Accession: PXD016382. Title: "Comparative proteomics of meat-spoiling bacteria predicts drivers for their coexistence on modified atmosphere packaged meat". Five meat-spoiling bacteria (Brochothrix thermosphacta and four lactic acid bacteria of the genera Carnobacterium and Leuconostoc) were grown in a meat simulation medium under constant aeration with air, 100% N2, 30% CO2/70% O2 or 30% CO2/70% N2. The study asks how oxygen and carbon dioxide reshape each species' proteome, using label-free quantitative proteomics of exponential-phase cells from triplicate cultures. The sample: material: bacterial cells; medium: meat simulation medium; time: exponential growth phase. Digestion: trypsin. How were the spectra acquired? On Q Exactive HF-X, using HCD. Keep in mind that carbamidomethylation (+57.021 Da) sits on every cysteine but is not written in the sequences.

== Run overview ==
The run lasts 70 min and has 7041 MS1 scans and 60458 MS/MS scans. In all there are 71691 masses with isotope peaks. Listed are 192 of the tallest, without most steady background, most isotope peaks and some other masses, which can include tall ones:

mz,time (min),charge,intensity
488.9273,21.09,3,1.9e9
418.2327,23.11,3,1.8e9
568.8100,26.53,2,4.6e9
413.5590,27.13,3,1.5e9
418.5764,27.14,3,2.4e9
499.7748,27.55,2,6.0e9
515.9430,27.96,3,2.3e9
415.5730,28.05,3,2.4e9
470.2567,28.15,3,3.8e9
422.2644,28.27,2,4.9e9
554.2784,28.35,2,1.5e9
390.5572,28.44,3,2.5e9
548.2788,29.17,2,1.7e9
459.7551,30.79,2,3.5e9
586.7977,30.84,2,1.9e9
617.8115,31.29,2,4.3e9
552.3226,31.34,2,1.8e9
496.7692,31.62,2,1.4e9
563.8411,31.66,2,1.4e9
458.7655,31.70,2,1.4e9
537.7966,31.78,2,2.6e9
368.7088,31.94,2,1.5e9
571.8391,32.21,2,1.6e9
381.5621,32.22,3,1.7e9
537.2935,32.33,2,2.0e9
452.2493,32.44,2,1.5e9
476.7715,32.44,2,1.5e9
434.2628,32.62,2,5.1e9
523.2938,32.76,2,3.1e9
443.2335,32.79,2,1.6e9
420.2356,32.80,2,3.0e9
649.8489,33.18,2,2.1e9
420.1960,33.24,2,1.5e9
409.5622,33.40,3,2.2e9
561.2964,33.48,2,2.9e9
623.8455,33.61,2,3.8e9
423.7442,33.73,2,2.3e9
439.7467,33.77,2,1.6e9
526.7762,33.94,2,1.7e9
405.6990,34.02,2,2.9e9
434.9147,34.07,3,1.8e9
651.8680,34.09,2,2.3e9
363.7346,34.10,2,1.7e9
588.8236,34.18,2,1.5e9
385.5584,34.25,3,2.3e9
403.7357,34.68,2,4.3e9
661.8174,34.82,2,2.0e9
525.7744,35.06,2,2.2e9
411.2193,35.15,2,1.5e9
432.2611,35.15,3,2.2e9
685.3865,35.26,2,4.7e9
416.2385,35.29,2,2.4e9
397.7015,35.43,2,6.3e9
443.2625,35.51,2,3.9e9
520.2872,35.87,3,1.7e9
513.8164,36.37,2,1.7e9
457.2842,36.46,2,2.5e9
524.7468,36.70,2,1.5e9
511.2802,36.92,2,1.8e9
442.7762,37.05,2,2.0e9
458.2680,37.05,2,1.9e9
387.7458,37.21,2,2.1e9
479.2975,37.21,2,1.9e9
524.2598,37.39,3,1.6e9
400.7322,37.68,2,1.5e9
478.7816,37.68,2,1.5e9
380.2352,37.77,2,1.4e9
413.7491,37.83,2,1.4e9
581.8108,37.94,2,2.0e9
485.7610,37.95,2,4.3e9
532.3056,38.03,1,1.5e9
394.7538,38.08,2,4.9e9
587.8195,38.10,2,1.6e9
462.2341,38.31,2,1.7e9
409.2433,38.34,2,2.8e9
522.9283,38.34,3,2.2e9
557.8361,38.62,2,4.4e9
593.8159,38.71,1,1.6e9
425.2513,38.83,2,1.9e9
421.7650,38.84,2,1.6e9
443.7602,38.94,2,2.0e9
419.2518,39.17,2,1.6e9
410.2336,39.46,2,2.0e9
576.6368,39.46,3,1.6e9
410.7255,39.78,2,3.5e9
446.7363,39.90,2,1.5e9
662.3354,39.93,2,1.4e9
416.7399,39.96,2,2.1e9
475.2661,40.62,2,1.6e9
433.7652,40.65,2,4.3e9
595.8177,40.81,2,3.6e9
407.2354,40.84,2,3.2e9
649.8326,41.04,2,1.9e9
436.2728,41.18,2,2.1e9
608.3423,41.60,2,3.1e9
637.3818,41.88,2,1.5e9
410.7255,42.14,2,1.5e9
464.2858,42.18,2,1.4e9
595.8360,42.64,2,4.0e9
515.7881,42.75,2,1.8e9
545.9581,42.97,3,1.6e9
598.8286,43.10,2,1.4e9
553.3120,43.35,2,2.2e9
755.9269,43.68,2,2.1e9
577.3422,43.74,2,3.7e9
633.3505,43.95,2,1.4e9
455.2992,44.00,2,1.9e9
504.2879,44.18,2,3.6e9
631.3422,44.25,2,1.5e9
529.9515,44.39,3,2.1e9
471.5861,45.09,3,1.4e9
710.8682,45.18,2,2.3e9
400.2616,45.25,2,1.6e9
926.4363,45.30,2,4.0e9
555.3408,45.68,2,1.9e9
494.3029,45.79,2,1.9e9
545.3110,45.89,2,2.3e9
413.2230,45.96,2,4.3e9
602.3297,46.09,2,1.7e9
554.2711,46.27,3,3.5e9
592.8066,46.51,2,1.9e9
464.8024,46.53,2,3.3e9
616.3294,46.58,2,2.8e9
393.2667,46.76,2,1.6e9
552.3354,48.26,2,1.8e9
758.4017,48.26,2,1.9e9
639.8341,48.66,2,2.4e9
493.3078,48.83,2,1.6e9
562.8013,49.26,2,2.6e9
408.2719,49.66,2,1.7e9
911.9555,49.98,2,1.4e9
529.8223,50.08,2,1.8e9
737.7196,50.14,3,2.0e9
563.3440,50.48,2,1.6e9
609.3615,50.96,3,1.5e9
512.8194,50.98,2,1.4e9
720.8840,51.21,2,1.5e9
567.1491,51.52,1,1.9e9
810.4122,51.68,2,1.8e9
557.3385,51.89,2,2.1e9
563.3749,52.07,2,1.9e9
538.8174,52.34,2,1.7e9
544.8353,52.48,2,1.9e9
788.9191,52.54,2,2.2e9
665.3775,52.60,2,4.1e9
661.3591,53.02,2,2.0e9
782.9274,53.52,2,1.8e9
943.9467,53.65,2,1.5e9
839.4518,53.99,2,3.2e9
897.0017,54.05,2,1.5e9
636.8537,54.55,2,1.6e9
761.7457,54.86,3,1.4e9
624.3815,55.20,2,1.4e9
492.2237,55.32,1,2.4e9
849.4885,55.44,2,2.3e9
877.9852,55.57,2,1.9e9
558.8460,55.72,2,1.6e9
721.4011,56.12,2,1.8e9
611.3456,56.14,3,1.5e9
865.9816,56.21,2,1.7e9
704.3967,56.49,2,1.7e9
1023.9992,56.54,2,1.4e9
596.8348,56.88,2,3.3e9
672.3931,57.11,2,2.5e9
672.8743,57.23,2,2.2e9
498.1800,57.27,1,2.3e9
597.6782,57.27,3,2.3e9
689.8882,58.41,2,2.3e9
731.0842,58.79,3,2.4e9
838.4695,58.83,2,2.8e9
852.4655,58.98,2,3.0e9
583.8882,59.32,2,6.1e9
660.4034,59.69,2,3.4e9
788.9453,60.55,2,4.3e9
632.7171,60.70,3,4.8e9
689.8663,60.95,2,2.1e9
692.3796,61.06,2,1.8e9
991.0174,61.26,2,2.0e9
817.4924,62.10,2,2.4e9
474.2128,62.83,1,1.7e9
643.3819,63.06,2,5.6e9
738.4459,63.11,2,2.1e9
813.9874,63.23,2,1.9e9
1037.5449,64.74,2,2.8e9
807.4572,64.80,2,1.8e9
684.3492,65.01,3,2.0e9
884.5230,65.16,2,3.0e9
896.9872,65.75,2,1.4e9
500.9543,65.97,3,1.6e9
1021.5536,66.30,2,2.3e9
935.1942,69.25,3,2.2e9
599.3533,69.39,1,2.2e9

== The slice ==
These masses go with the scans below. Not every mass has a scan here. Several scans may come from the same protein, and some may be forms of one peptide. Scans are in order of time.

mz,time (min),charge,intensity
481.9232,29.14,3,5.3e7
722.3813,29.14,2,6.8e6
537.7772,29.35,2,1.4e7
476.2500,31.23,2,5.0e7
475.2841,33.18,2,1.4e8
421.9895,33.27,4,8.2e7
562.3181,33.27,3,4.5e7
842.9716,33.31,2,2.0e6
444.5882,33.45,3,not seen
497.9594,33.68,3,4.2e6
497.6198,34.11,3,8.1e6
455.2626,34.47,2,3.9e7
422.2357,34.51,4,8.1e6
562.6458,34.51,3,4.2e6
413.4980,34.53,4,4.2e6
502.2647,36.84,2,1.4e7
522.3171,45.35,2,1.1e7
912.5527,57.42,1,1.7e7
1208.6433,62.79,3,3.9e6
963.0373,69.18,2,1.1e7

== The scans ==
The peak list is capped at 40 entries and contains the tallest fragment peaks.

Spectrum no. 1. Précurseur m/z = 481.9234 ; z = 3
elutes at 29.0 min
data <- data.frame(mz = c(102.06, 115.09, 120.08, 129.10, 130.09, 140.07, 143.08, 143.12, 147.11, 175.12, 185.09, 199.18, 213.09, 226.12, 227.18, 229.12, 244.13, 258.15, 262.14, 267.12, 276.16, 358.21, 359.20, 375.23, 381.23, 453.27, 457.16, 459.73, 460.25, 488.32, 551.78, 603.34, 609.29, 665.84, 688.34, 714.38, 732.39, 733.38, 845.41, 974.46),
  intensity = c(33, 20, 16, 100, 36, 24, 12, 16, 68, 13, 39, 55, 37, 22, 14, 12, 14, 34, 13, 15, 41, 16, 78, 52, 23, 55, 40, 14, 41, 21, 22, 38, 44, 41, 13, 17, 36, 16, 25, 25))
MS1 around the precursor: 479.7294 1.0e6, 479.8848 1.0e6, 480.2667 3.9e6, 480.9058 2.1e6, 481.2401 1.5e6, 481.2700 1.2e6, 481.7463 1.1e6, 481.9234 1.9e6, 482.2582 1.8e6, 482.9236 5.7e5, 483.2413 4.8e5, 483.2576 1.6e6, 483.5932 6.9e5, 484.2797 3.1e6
Putative peptide: ILDKEGNDVTPDK - confident, 99%
From: UPF0291 protein BTBSAS_100005 (BTBSAS_100005, A0A1D2LT98)
Peak identities:
- imm(E), 102.06
- y1-H2O, 129.10
- y1-NH3, 130.09
- y1, 147.11
- int. PD-CO, 185.09
- a2, 199.18
- int. PD, 213.09
- b2, 227.18
- int. LD, 229.12
- y2-H2O, 244.13
- int. KE, 258.15
- y2, 262.14
- y3, 359.20
- y4, 460.25
- y10^2, 551.78
- y11^2, 609.29
- y12^2, 665.84
- y8, 845.41
- y9, 974.46

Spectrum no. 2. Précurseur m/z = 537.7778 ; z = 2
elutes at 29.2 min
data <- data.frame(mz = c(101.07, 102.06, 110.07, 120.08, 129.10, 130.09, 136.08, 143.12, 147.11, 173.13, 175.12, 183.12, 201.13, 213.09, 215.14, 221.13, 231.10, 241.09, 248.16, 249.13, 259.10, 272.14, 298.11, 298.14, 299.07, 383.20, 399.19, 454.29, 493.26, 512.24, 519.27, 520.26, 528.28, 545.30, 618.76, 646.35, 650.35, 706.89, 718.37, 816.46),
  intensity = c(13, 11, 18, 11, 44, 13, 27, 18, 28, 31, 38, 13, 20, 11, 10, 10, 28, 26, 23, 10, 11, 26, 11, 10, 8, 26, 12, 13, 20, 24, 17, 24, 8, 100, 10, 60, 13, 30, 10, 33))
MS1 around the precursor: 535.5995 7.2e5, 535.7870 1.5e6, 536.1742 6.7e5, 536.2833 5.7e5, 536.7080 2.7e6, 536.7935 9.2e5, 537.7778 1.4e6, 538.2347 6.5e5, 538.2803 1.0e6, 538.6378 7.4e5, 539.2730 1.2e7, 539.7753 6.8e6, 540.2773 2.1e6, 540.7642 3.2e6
Putative peptide: EEGLTPAETK - confident, 99%
From: UPF0291 protein BTBSAS_100005 (BTBSAS_100005, A0A1D2LT98)
Peak identities:
- a1, 102.06
- y1-H2O, 129.10
- y1-NH3, 130.09
- y1, 147.11
- int. LT, 215.14
- a2, 231.10
- b2-H2O, 241.09
- y2, 248.16
- b2, 259.10
- b3-H2O, 298.11
- int. PAE, 298.14
- int. TPAE, 399.19
- b5-H2O, 512.24
- y5, 545.30
- y6, 646.35
- y8, 816.46

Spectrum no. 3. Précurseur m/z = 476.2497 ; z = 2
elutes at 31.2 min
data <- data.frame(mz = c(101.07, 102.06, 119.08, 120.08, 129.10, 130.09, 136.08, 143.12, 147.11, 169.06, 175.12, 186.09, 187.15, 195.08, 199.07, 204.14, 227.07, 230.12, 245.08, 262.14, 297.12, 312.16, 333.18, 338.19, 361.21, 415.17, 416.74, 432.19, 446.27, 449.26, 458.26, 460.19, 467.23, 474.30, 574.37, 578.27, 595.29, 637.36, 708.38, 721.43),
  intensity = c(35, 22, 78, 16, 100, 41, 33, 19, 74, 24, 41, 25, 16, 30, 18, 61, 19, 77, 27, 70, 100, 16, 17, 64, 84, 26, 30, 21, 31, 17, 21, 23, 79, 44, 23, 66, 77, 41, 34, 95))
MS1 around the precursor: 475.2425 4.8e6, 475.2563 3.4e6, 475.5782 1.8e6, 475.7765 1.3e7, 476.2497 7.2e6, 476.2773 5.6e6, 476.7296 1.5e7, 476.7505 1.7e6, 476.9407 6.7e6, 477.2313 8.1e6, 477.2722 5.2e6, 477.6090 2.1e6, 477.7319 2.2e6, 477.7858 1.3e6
Putative peptide: EGQYIVDK - confident, 99%
From: Endolytic murein transglycosylase (mltG, A0A1D2LB22)
Peak identities:
- imm(Q), 101.07
- a1, 102.06
- y1-H2O, 129.10
- y1-NH3, 130.09
- imm(Y), 136.08
- y1, 147.11
- b2-H2O, 169.06
- y2, 262.14
- b3-H2O, 297.12
- y3, 361.21
- b4-H2O, 460.19
- y4, 474.30
- y5, 637.36

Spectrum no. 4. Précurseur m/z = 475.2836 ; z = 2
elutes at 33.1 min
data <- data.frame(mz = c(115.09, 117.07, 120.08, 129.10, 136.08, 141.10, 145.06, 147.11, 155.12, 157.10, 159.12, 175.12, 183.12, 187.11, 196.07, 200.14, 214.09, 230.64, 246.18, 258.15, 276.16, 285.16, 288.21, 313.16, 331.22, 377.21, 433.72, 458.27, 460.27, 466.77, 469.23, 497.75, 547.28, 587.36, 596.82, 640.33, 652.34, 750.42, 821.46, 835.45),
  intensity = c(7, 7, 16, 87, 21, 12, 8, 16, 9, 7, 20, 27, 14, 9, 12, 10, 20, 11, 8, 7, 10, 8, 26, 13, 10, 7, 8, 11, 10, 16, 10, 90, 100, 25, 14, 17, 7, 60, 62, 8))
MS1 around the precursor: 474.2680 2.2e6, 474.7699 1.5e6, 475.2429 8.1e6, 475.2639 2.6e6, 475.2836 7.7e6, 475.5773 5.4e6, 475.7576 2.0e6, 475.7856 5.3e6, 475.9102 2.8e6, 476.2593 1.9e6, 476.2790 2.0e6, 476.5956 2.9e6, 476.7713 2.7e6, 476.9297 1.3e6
Putative peptide: KAYLGEIR - confident, 99%
From: UPF0291 protein BTBSAS_100005 (BTBSAS_100005, A0A1D2LT98)
Peak identities:
- imm(Y), 136.08
- y1, 175.12
- b2-NH3, 183.12
- b2, 200.14
- y2, 288.21
- p-NH3^2, 466.77
- y5, 587.36
- y6, 750.42
- y7, 821.46

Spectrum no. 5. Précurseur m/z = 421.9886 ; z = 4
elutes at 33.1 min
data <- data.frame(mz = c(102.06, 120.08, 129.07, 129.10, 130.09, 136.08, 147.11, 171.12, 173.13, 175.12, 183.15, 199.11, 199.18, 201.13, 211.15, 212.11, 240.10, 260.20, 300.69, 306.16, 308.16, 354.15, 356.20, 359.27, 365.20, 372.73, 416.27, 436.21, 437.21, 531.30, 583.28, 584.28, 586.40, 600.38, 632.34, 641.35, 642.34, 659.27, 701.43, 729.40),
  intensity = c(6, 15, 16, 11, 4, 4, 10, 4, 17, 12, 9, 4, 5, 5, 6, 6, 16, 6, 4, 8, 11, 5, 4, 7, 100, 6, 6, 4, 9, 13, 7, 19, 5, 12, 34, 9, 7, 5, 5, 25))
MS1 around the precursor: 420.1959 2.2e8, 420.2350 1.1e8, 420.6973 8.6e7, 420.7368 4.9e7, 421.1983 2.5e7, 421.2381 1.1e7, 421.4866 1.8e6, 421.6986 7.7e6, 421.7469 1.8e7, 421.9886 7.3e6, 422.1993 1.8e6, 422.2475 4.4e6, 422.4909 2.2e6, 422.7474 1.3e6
Compared with scan 1, the neutral mass is about 241.18 Da heavier. Recurring here: that scan's y1. Shifted by that mass: scan 1's y3 to 600.38 (y5 here), y4 to 701.43 (y6 here).
Putative peptide: ILDKEGNDVTPDKLK - probable, 90%
From: UPF0291 protein BTBSAS_100005 (BTBSAS_100005, A0A1D2LT98)
Peak identities:
- imm(E), 102.06
- y1-H2O, 129.10
- y1-NH3, 130.09
- y1, 147.11
- a2, 199.18
- y2, 260.20
- y5^2, 300.69
- y5, 600.38
- y6, 701.43

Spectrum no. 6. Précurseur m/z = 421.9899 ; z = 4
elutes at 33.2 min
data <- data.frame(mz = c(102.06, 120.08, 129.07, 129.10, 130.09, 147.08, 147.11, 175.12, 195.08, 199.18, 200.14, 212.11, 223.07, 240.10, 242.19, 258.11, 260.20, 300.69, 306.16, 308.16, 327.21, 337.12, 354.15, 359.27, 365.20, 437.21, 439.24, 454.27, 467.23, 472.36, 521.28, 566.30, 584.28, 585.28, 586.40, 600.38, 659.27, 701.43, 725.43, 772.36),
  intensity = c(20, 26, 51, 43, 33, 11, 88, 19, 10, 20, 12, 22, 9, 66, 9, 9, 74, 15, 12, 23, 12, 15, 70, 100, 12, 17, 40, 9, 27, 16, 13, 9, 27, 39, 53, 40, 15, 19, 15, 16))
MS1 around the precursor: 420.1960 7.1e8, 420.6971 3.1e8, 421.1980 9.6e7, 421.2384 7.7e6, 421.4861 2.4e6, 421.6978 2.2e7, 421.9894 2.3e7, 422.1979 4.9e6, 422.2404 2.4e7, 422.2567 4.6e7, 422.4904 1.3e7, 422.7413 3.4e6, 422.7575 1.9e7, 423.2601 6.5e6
The same precursor as scan 5 and at about the same time. Recurring here: scan 5's y1, y2, y5, y5^2 and y6.
Putative peptide: ILDKEGNDVTPDKLK - probable, 90%
From: UPF0291 protein BTBSAS_100005 (BTBSAS_100005, A0A1D2LT98)
Peak identities:
- imm(E), 102.06
- y1-H2O, 129.10
- y1-NH3, 130.09
- y1, 147.11
- a2, 199.18
- y2-H2O, 242.19
- y2, 260.20
- y5^2, 300.69
- int. PDKL, 454.27
- y5, 600.38
- y6, 701.43

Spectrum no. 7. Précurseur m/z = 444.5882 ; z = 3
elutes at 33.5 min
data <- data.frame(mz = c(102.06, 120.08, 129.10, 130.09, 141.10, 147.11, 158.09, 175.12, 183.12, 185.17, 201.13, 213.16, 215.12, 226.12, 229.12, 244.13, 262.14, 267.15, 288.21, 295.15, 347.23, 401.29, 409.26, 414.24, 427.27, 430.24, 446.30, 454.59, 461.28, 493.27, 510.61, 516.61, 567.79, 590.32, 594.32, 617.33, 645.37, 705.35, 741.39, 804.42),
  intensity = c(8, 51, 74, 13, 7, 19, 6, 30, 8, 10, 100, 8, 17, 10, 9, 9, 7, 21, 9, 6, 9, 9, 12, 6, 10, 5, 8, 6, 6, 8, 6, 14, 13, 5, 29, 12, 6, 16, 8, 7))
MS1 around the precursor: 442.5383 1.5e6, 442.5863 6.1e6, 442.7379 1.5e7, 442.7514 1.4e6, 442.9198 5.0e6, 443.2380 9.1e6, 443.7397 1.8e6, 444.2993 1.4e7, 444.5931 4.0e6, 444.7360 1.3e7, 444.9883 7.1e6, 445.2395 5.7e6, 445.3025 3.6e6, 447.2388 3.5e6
Putative peptide: MVKAAIQNESIK - likely, 80%
Peak identities:
- imm(E), 102.06
- y1-H2O, 129.10
- y1-NH3, 130.09
- y1, 147.11
- y3, 347.23
- b9^2, 493.27
- y5, 590.32

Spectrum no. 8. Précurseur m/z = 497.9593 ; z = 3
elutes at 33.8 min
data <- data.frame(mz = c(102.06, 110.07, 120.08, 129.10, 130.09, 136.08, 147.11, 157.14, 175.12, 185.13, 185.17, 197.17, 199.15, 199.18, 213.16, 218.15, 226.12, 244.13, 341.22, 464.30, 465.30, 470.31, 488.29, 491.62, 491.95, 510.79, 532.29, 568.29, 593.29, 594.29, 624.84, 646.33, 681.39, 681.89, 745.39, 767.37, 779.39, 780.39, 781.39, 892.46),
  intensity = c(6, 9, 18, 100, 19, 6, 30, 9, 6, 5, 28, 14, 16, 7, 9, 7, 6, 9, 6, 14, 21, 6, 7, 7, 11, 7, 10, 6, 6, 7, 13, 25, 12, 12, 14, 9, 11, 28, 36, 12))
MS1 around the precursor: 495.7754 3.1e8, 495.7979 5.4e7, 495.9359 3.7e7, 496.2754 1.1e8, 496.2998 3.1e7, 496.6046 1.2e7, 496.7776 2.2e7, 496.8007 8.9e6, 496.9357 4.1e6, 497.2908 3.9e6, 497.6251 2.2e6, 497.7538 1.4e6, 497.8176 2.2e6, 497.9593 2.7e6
Putative peptide: KIIDKFVNGEQAK via the M+2 peak - confident, 99%
From: Endolytic murein transglycosylase (mltG, A0A1D2LB22)
Peak identities:
- imm(E), 102.06
- imm(F), 120.08
- y1-H2O, 129.10
- y1-NH3, 130.09
- y1, 147.11
- y2, 218.15
- p-NH3^3, 491.62
- p-NH3^3 M+1, 491.95
- y9^2, 510.79
- y5, 532.29
- y10^2, 568.29
- y11^2, 624.84
- y6, 646.33
- y12^2, 681.39
- y7, 745.39
- y8, 892.46

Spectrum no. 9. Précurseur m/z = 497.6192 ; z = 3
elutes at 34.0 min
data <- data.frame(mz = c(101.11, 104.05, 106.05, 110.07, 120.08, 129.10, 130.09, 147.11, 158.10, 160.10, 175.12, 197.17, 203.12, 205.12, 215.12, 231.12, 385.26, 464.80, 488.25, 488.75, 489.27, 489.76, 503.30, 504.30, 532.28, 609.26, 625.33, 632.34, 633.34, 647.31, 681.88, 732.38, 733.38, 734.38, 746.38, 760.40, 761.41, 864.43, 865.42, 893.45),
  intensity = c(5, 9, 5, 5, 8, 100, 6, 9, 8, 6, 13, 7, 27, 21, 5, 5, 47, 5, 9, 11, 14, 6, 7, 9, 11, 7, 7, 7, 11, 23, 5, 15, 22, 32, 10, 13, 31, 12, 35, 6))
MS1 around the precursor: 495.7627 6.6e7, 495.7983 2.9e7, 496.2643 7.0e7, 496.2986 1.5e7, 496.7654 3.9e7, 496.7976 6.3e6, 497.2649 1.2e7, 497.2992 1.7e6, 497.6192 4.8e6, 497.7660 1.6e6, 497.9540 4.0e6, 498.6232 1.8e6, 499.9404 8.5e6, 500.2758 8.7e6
Putative peptide: KIIDKFVN(deam)GEQAK - probable, 90%
From: Endolytic murein transglycosylase (mltG, A0A1D2LB22)
Peak identities:
- a1, 101.11
- imm(F), 120.08
- y1-H2O, 129.10
- y1-NH3, 130.09
- y1, 147.11
- y5, 532.28
- y11^2, 625.33
- y6, 647.31
- y12^2, 681.88
- y7, 746.38
- y8, 893.45

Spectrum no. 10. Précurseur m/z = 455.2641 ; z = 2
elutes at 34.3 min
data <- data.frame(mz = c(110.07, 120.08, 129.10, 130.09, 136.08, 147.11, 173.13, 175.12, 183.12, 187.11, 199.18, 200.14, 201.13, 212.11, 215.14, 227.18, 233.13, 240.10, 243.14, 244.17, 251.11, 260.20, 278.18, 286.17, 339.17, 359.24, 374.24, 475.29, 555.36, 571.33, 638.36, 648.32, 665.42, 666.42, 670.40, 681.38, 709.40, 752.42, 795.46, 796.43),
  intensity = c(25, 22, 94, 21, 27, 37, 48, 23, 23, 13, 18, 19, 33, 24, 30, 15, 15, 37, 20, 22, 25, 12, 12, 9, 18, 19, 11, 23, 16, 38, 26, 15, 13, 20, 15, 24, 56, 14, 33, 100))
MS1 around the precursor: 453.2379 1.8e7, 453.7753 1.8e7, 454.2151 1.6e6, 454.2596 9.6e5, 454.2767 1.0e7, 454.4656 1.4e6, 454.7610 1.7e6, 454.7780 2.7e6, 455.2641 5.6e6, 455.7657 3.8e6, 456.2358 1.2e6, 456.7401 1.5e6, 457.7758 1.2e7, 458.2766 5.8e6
Putative peptide: ISAYTNLK - confident, 99%
From: Endolytic murein transglycosylase (mltG, A0A1D2LB22)
Peak identities:
- y1-H2O, 129.10
- y1-NH3, 130.09
- imm(Y), 136.08
- y1, 147.11
- a2, 173.13
- b2-H2O, 183.12
- b2, 201.13
- a3, 244.17
- y2, 260.20
- y3, 374.24
- y4, 475.29
- y5, 638.36
- y6, 709.40
- y7, 796.43

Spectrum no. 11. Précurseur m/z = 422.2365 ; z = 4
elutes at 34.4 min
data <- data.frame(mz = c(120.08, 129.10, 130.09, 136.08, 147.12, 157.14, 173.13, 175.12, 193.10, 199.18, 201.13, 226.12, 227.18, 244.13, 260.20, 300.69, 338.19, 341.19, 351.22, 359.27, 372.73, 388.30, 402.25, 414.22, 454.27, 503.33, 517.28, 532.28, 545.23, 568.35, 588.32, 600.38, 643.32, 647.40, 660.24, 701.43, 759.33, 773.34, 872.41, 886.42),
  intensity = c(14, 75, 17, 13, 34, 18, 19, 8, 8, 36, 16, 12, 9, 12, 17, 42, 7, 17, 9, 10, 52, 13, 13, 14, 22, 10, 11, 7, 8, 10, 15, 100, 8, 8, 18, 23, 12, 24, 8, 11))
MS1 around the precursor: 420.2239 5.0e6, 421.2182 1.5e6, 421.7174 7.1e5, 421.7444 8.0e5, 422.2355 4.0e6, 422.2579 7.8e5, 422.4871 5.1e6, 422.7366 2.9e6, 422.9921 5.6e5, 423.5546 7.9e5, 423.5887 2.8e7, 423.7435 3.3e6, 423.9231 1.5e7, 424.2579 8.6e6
Relative to scan 6, this peptide measures about 0.99 Da heavier. Shared peaks include that scan's y1, y2, y5, y5^2 and y6.
Putative peptide: ILDKEGN(deam)DVTPDKLK - probable, 90%
From: UPF0291 protein BTBSAS_100005 (BTBSAS_100005, A0A1D2LT98)
Peak identities:
- y1-H2O, 129.10
- y1-NH3, 130.09
- y1, 147.12
- int. VT-CO, 173.13
- a2, 199.18
- int. VT, 201.13
- b2, 227.18
- int. DK, 244.13
- y2, 260.20
- y5^2, 300.69
- int. PDK, 341.19
- y6^2, 351.22
- y3, 388.30
- int. PDKL, 454.27
- y4, 503.33
- y5, 600.38
- y6, 701.43
- b8, 886.42

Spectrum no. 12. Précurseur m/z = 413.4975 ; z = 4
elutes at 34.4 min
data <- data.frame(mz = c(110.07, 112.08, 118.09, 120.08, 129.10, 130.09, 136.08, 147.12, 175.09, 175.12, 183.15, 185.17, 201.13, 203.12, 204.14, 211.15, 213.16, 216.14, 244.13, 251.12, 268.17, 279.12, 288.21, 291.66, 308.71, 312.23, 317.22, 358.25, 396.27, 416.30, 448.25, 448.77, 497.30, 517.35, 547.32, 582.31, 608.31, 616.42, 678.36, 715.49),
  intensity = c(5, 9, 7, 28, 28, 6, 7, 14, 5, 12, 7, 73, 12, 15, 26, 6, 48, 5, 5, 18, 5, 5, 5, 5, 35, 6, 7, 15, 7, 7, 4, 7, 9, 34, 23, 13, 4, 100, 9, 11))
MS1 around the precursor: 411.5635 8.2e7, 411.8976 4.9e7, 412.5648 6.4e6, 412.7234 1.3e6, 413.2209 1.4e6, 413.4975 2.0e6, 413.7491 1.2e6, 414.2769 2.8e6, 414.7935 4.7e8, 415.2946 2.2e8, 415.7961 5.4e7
Putative peptide: TDKVITPHLEEIKK - possible, 60%
From: Endolytic murein transglycosylase (mltG, A0A1D2LB22), if the peptide is right
Peak identities:
- imm(H), 110.07
- y1-NH3, 130.09
- y1, 147.12
- y7^2, 448.77
- y8^2, 497.30

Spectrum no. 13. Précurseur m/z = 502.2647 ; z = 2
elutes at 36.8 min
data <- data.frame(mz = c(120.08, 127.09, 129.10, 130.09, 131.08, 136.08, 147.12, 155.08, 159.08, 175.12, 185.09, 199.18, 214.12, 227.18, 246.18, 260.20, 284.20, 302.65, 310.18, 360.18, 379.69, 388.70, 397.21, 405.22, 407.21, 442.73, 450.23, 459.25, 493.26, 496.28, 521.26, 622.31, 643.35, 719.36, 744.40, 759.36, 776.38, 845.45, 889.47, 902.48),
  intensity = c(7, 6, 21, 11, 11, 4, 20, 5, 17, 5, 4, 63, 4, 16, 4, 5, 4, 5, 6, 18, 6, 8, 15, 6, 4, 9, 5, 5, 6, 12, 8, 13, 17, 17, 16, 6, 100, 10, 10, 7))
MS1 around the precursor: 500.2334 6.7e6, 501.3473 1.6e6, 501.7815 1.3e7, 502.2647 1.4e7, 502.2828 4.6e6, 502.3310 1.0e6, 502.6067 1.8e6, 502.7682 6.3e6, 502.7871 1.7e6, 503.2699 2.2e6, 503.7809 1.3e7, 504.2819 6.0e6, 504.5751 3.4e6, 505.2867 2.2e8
Putative peptide: TGTTFVSYK - confident, 99%
From: Endolytic murein transglycosylase (mltG, A0A1D2LB22)
Peak identities:
- imm(F), 120.08
- y1-H2O, 129.10
- y1-NH3, 130.09
- a2, 131.08
- imm(Y), 136.08
- y1, 147.12
- b2, 159.08
- y2, 310.18
- y3, 397.21
- y8-H2O^2, 442.73
- p-H2O^2, 493.26
- y4, 496.28
- y5, 643.35
- y6, 744.40
- y7, 845.45
- y8, 902.48
Likely interfering peptide: LLGPTNTMR (2+), giving y1 175.12, b2 227.18, b3 284.20, y3 407.21, y4 521.26, y5 622.31, y6 719.36, y7 776.38, y8 889.47

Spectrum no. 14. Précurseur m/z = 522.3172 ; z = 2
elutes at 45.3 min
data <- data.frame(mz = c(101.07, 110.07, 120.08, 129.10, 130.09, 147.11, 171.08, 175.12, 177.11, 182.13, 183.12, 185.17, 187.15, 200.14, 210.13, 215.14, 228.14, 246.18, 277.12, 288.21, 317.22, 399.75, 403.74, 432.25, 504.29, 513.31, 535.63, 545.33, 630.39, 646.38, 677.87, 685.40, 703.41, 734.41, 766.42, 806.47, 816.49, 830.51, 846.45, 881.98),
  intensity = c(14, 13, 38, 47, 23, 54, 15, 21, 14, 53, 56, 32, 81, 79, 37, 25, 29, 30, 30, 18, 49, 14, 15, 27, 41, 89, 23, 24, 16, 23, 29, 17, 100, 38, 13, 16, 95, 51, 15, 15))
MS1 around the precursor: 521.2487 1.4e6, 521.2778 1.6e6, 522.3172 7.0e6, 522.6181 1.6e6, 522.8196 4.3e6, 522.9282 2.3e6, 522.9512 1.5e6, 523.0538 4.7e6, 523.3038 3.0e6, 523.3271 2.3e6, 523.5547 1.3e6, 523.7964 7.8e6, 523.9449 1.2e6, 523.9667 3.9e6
Putative peptide: QVLGTIDGLK - confident, 99%
From: UPF0291 protein BTBSAS_100005 (BTBSAS_100005, A0A1D2LT98)
Peak identities:
- a1, 101.07
- y1-H2O, 129.10
- y1-NH3, 130.09
- y1, 147.11
- int. TI-CO, 187.15
- a2, 200.14
- b2-H2O, 210.13
- int. TI, 215.14
- b2, 228.14
- y3, 317.22
- y8-H2O^2, 399.75
- y4, 432.25
- p-H2O^2, 513.31
- y5, 545.33
- y6, 646.38
- y7-H2O, 685.40
- y7, 703.41
- b8-H2O, 766.42
- y8, 816.49

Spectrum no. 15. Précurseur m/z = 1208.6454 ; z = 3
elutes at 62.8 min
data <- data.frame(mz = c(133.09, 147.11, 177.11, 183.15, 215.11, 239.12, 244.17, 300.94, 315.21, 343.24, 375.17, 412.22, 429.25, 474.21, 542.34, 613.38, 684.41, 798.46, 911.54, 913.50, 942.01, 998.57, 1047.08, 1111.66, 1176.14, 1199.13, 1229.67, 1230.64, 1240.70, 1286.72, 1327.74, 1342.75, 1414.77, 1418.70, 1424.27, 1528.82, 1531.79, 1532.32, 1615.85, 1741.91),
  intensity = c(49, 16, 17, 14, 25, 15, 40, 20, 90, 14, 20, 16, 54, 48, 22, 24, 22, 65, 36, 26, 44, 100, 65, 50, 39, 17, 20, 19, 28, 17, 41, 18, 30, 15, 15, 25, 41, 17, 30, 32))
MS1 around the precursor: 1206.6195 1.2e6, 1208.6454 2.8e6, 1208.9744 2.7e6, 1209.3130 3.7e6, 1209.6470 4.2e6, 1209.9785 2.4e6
Putative peptide: VDSPYNTYLIDHLPIGPISNSSELSINAALNPAK - confident, 99%
From: Endolytic murein transglycosylase (mltG, A0A1D2LB22)
Peak identities:
- y1, 147.11
- b2, 215.11
- y3, 315.21
- int. PYN, 375.17
- y4-NH3, 412.22
- y4, 429.25
- y5, 542.34
- y6, 613.38
- y7, 684.41
- y8, 798.46
- y9, 911.54
- y18^2, 913.50
- y19^2, 942.01
- y10, 998.57
- y21^2, 1047.08
- y11, 1111.66
- y24^2, 1229.67
- y12, 1240.70
- y13, 1327.74
- y26^2, 1342.75
- y14, 1414.77
- y27^2, 1424.27
- y15, 1528.82
- y16, 1615.85
- b15, 1741.91

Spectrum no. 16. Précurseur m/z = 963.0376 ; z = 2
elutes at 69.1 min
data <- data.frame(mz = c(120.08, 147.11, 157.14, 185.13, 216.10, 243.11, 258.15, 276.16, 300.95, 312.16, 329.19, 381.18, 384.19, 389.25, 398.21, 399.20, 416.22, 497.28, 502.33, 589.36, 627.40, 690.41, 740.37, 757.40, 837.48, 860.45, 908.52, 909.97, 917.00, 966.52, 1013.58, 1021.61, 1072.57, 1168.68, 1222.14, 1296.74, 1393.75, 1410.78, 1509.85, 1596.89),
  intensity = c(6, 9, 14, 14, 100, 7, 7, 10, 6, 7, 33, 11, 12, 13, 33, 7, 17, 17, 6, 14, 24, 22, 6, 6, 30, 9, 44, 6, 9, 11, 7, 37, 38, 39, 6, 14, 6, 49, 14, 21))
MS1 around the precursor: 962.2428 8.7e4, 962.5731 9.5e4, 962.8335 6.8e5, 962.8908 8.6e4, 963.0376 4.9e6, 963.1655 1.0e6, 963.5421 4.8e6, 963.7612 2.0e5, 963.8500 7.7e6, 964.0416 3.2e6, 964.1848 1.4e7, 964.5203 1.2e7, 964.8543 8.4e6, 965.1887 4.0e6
Putative peptide: TNLSVNQFLAFTSLLEK - confident, 99%
From: Endolytic murein transglycosylase (mltG, A0A1D2LB22)
Peak identities:
- imm(F), 120.08
- y1, 147.11
- int. LA-CO, 157.14
- int. LA, 185.13
- b2, 216.10
- int. NQ, 243.11
- y2-H2O, 258.15
- y2, 276.16
- b3-NH3, 312.16
- b3, 329.19
- y3, 389.25
- b4-H2O, 398.21
- b4-NH3, 399.20
- b4, 416.22
- b5-H2O, 497.28
- y4, 502.33
- y5, 589.36
- y6, 690.41
- b7-NH3, 740.37
- b7, 757.40
- y7, 837.48
- y8, 908.52
- y9, 1021.61
- y10, 1168.68
- y11, 1296.74
- y12-NH3, 1393.75
- y12, 1410.78
- y13, 1509.85
- y14, 1596.89

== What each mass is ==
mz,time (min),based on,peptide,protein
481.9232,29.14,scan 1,ILDKEGNDVTPDK,UPF0291 protein BTBSAS_100005 (A0A1D2LT98)
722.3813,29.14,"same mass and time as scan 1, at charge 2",ILDKEGNDVTPDK,UPF0291 protein BTBSAS_100005 (A0A1D2LT98)
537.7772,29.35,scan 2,EEGLTPAETK,UPF0291 protein BTBSAS_100005 (A0A1D2LT98)
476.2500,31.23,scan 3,EGQYIVDK,mltG
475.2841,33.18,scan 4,KAYLGEIR,UPF0291 protein BTBSAS_100005 (A0A1D2LT98)
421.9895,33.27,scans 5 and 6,ILDKEGNDVTPDKLK,UPF0291 protein BTBSAS_100005 (A0A1D2LT98)
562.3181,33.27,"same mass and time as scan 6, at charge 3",ILDKEGNDVTPDKLK,UPF0291 protein BTBSAS_100005 (A0A1D2LT98)
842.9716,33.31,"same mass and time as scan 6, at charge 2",ILDKEGNDVTPDKLK,UPF0291 protein BTBSAS_100005 (A0A1D2LT98)
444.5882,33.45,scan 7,MVKAAIQNESIK (uncertain),-
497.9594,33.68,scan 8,KIIDKFVNGEQAK via the M+2 peak,mltG
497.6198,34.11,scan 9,KIIDKFVN(deam)GEQAK,mltG
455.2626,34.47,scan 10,ISAYTNLK,mltG
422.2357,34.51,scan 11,ILDKEGN(deam)DVTPDKLK,UPF0291 protein BTBSAS_100005 (A0A1D2LT98)
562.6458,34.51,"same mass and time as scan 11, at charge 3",ILDKEGN(deam)DVTPDKLK,UPF0291 protein BTBSAS_100005 (A0A1D2LT98)
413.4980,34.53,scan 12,TDKVITPHLEEIKK (uncertain),"mltG, if the peptide is right"
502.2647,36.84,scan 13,TGTTFVSYK,mltG
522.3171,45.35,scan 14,QVLGTIDGLK,UPF0291 protein BTBSAS_100005 (A0A1D2LT98)
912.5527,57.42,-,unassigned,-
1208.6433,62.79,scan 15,VDSPYNTYLIDHLPIGPISNSSELSINAALNPAK,mltG
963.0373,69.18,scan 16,TNLSVNQFLAFTSLLEK,mltG

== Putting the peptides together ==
- Scans 1, 2, 4, 5, 6, 11 and 14: 5 peptides of UPF0291 protein BTBSAS_100005 (BTBSAS_100005, A0A1D2LT98). These scans cover residues 17-26, 33-40 and 42-66 of its 86 residues.
- Scans 3, 8, 9, 10, 13, 15 and 16: 6 peptides of Endolytic murein transglycosylase (mltG, A0A1D2LB22). These scans cover residues 91-98, 104-116, 135-142, 224-240, 278-286 and 290-323 of its 356 residues. Scan 12 may belong here too.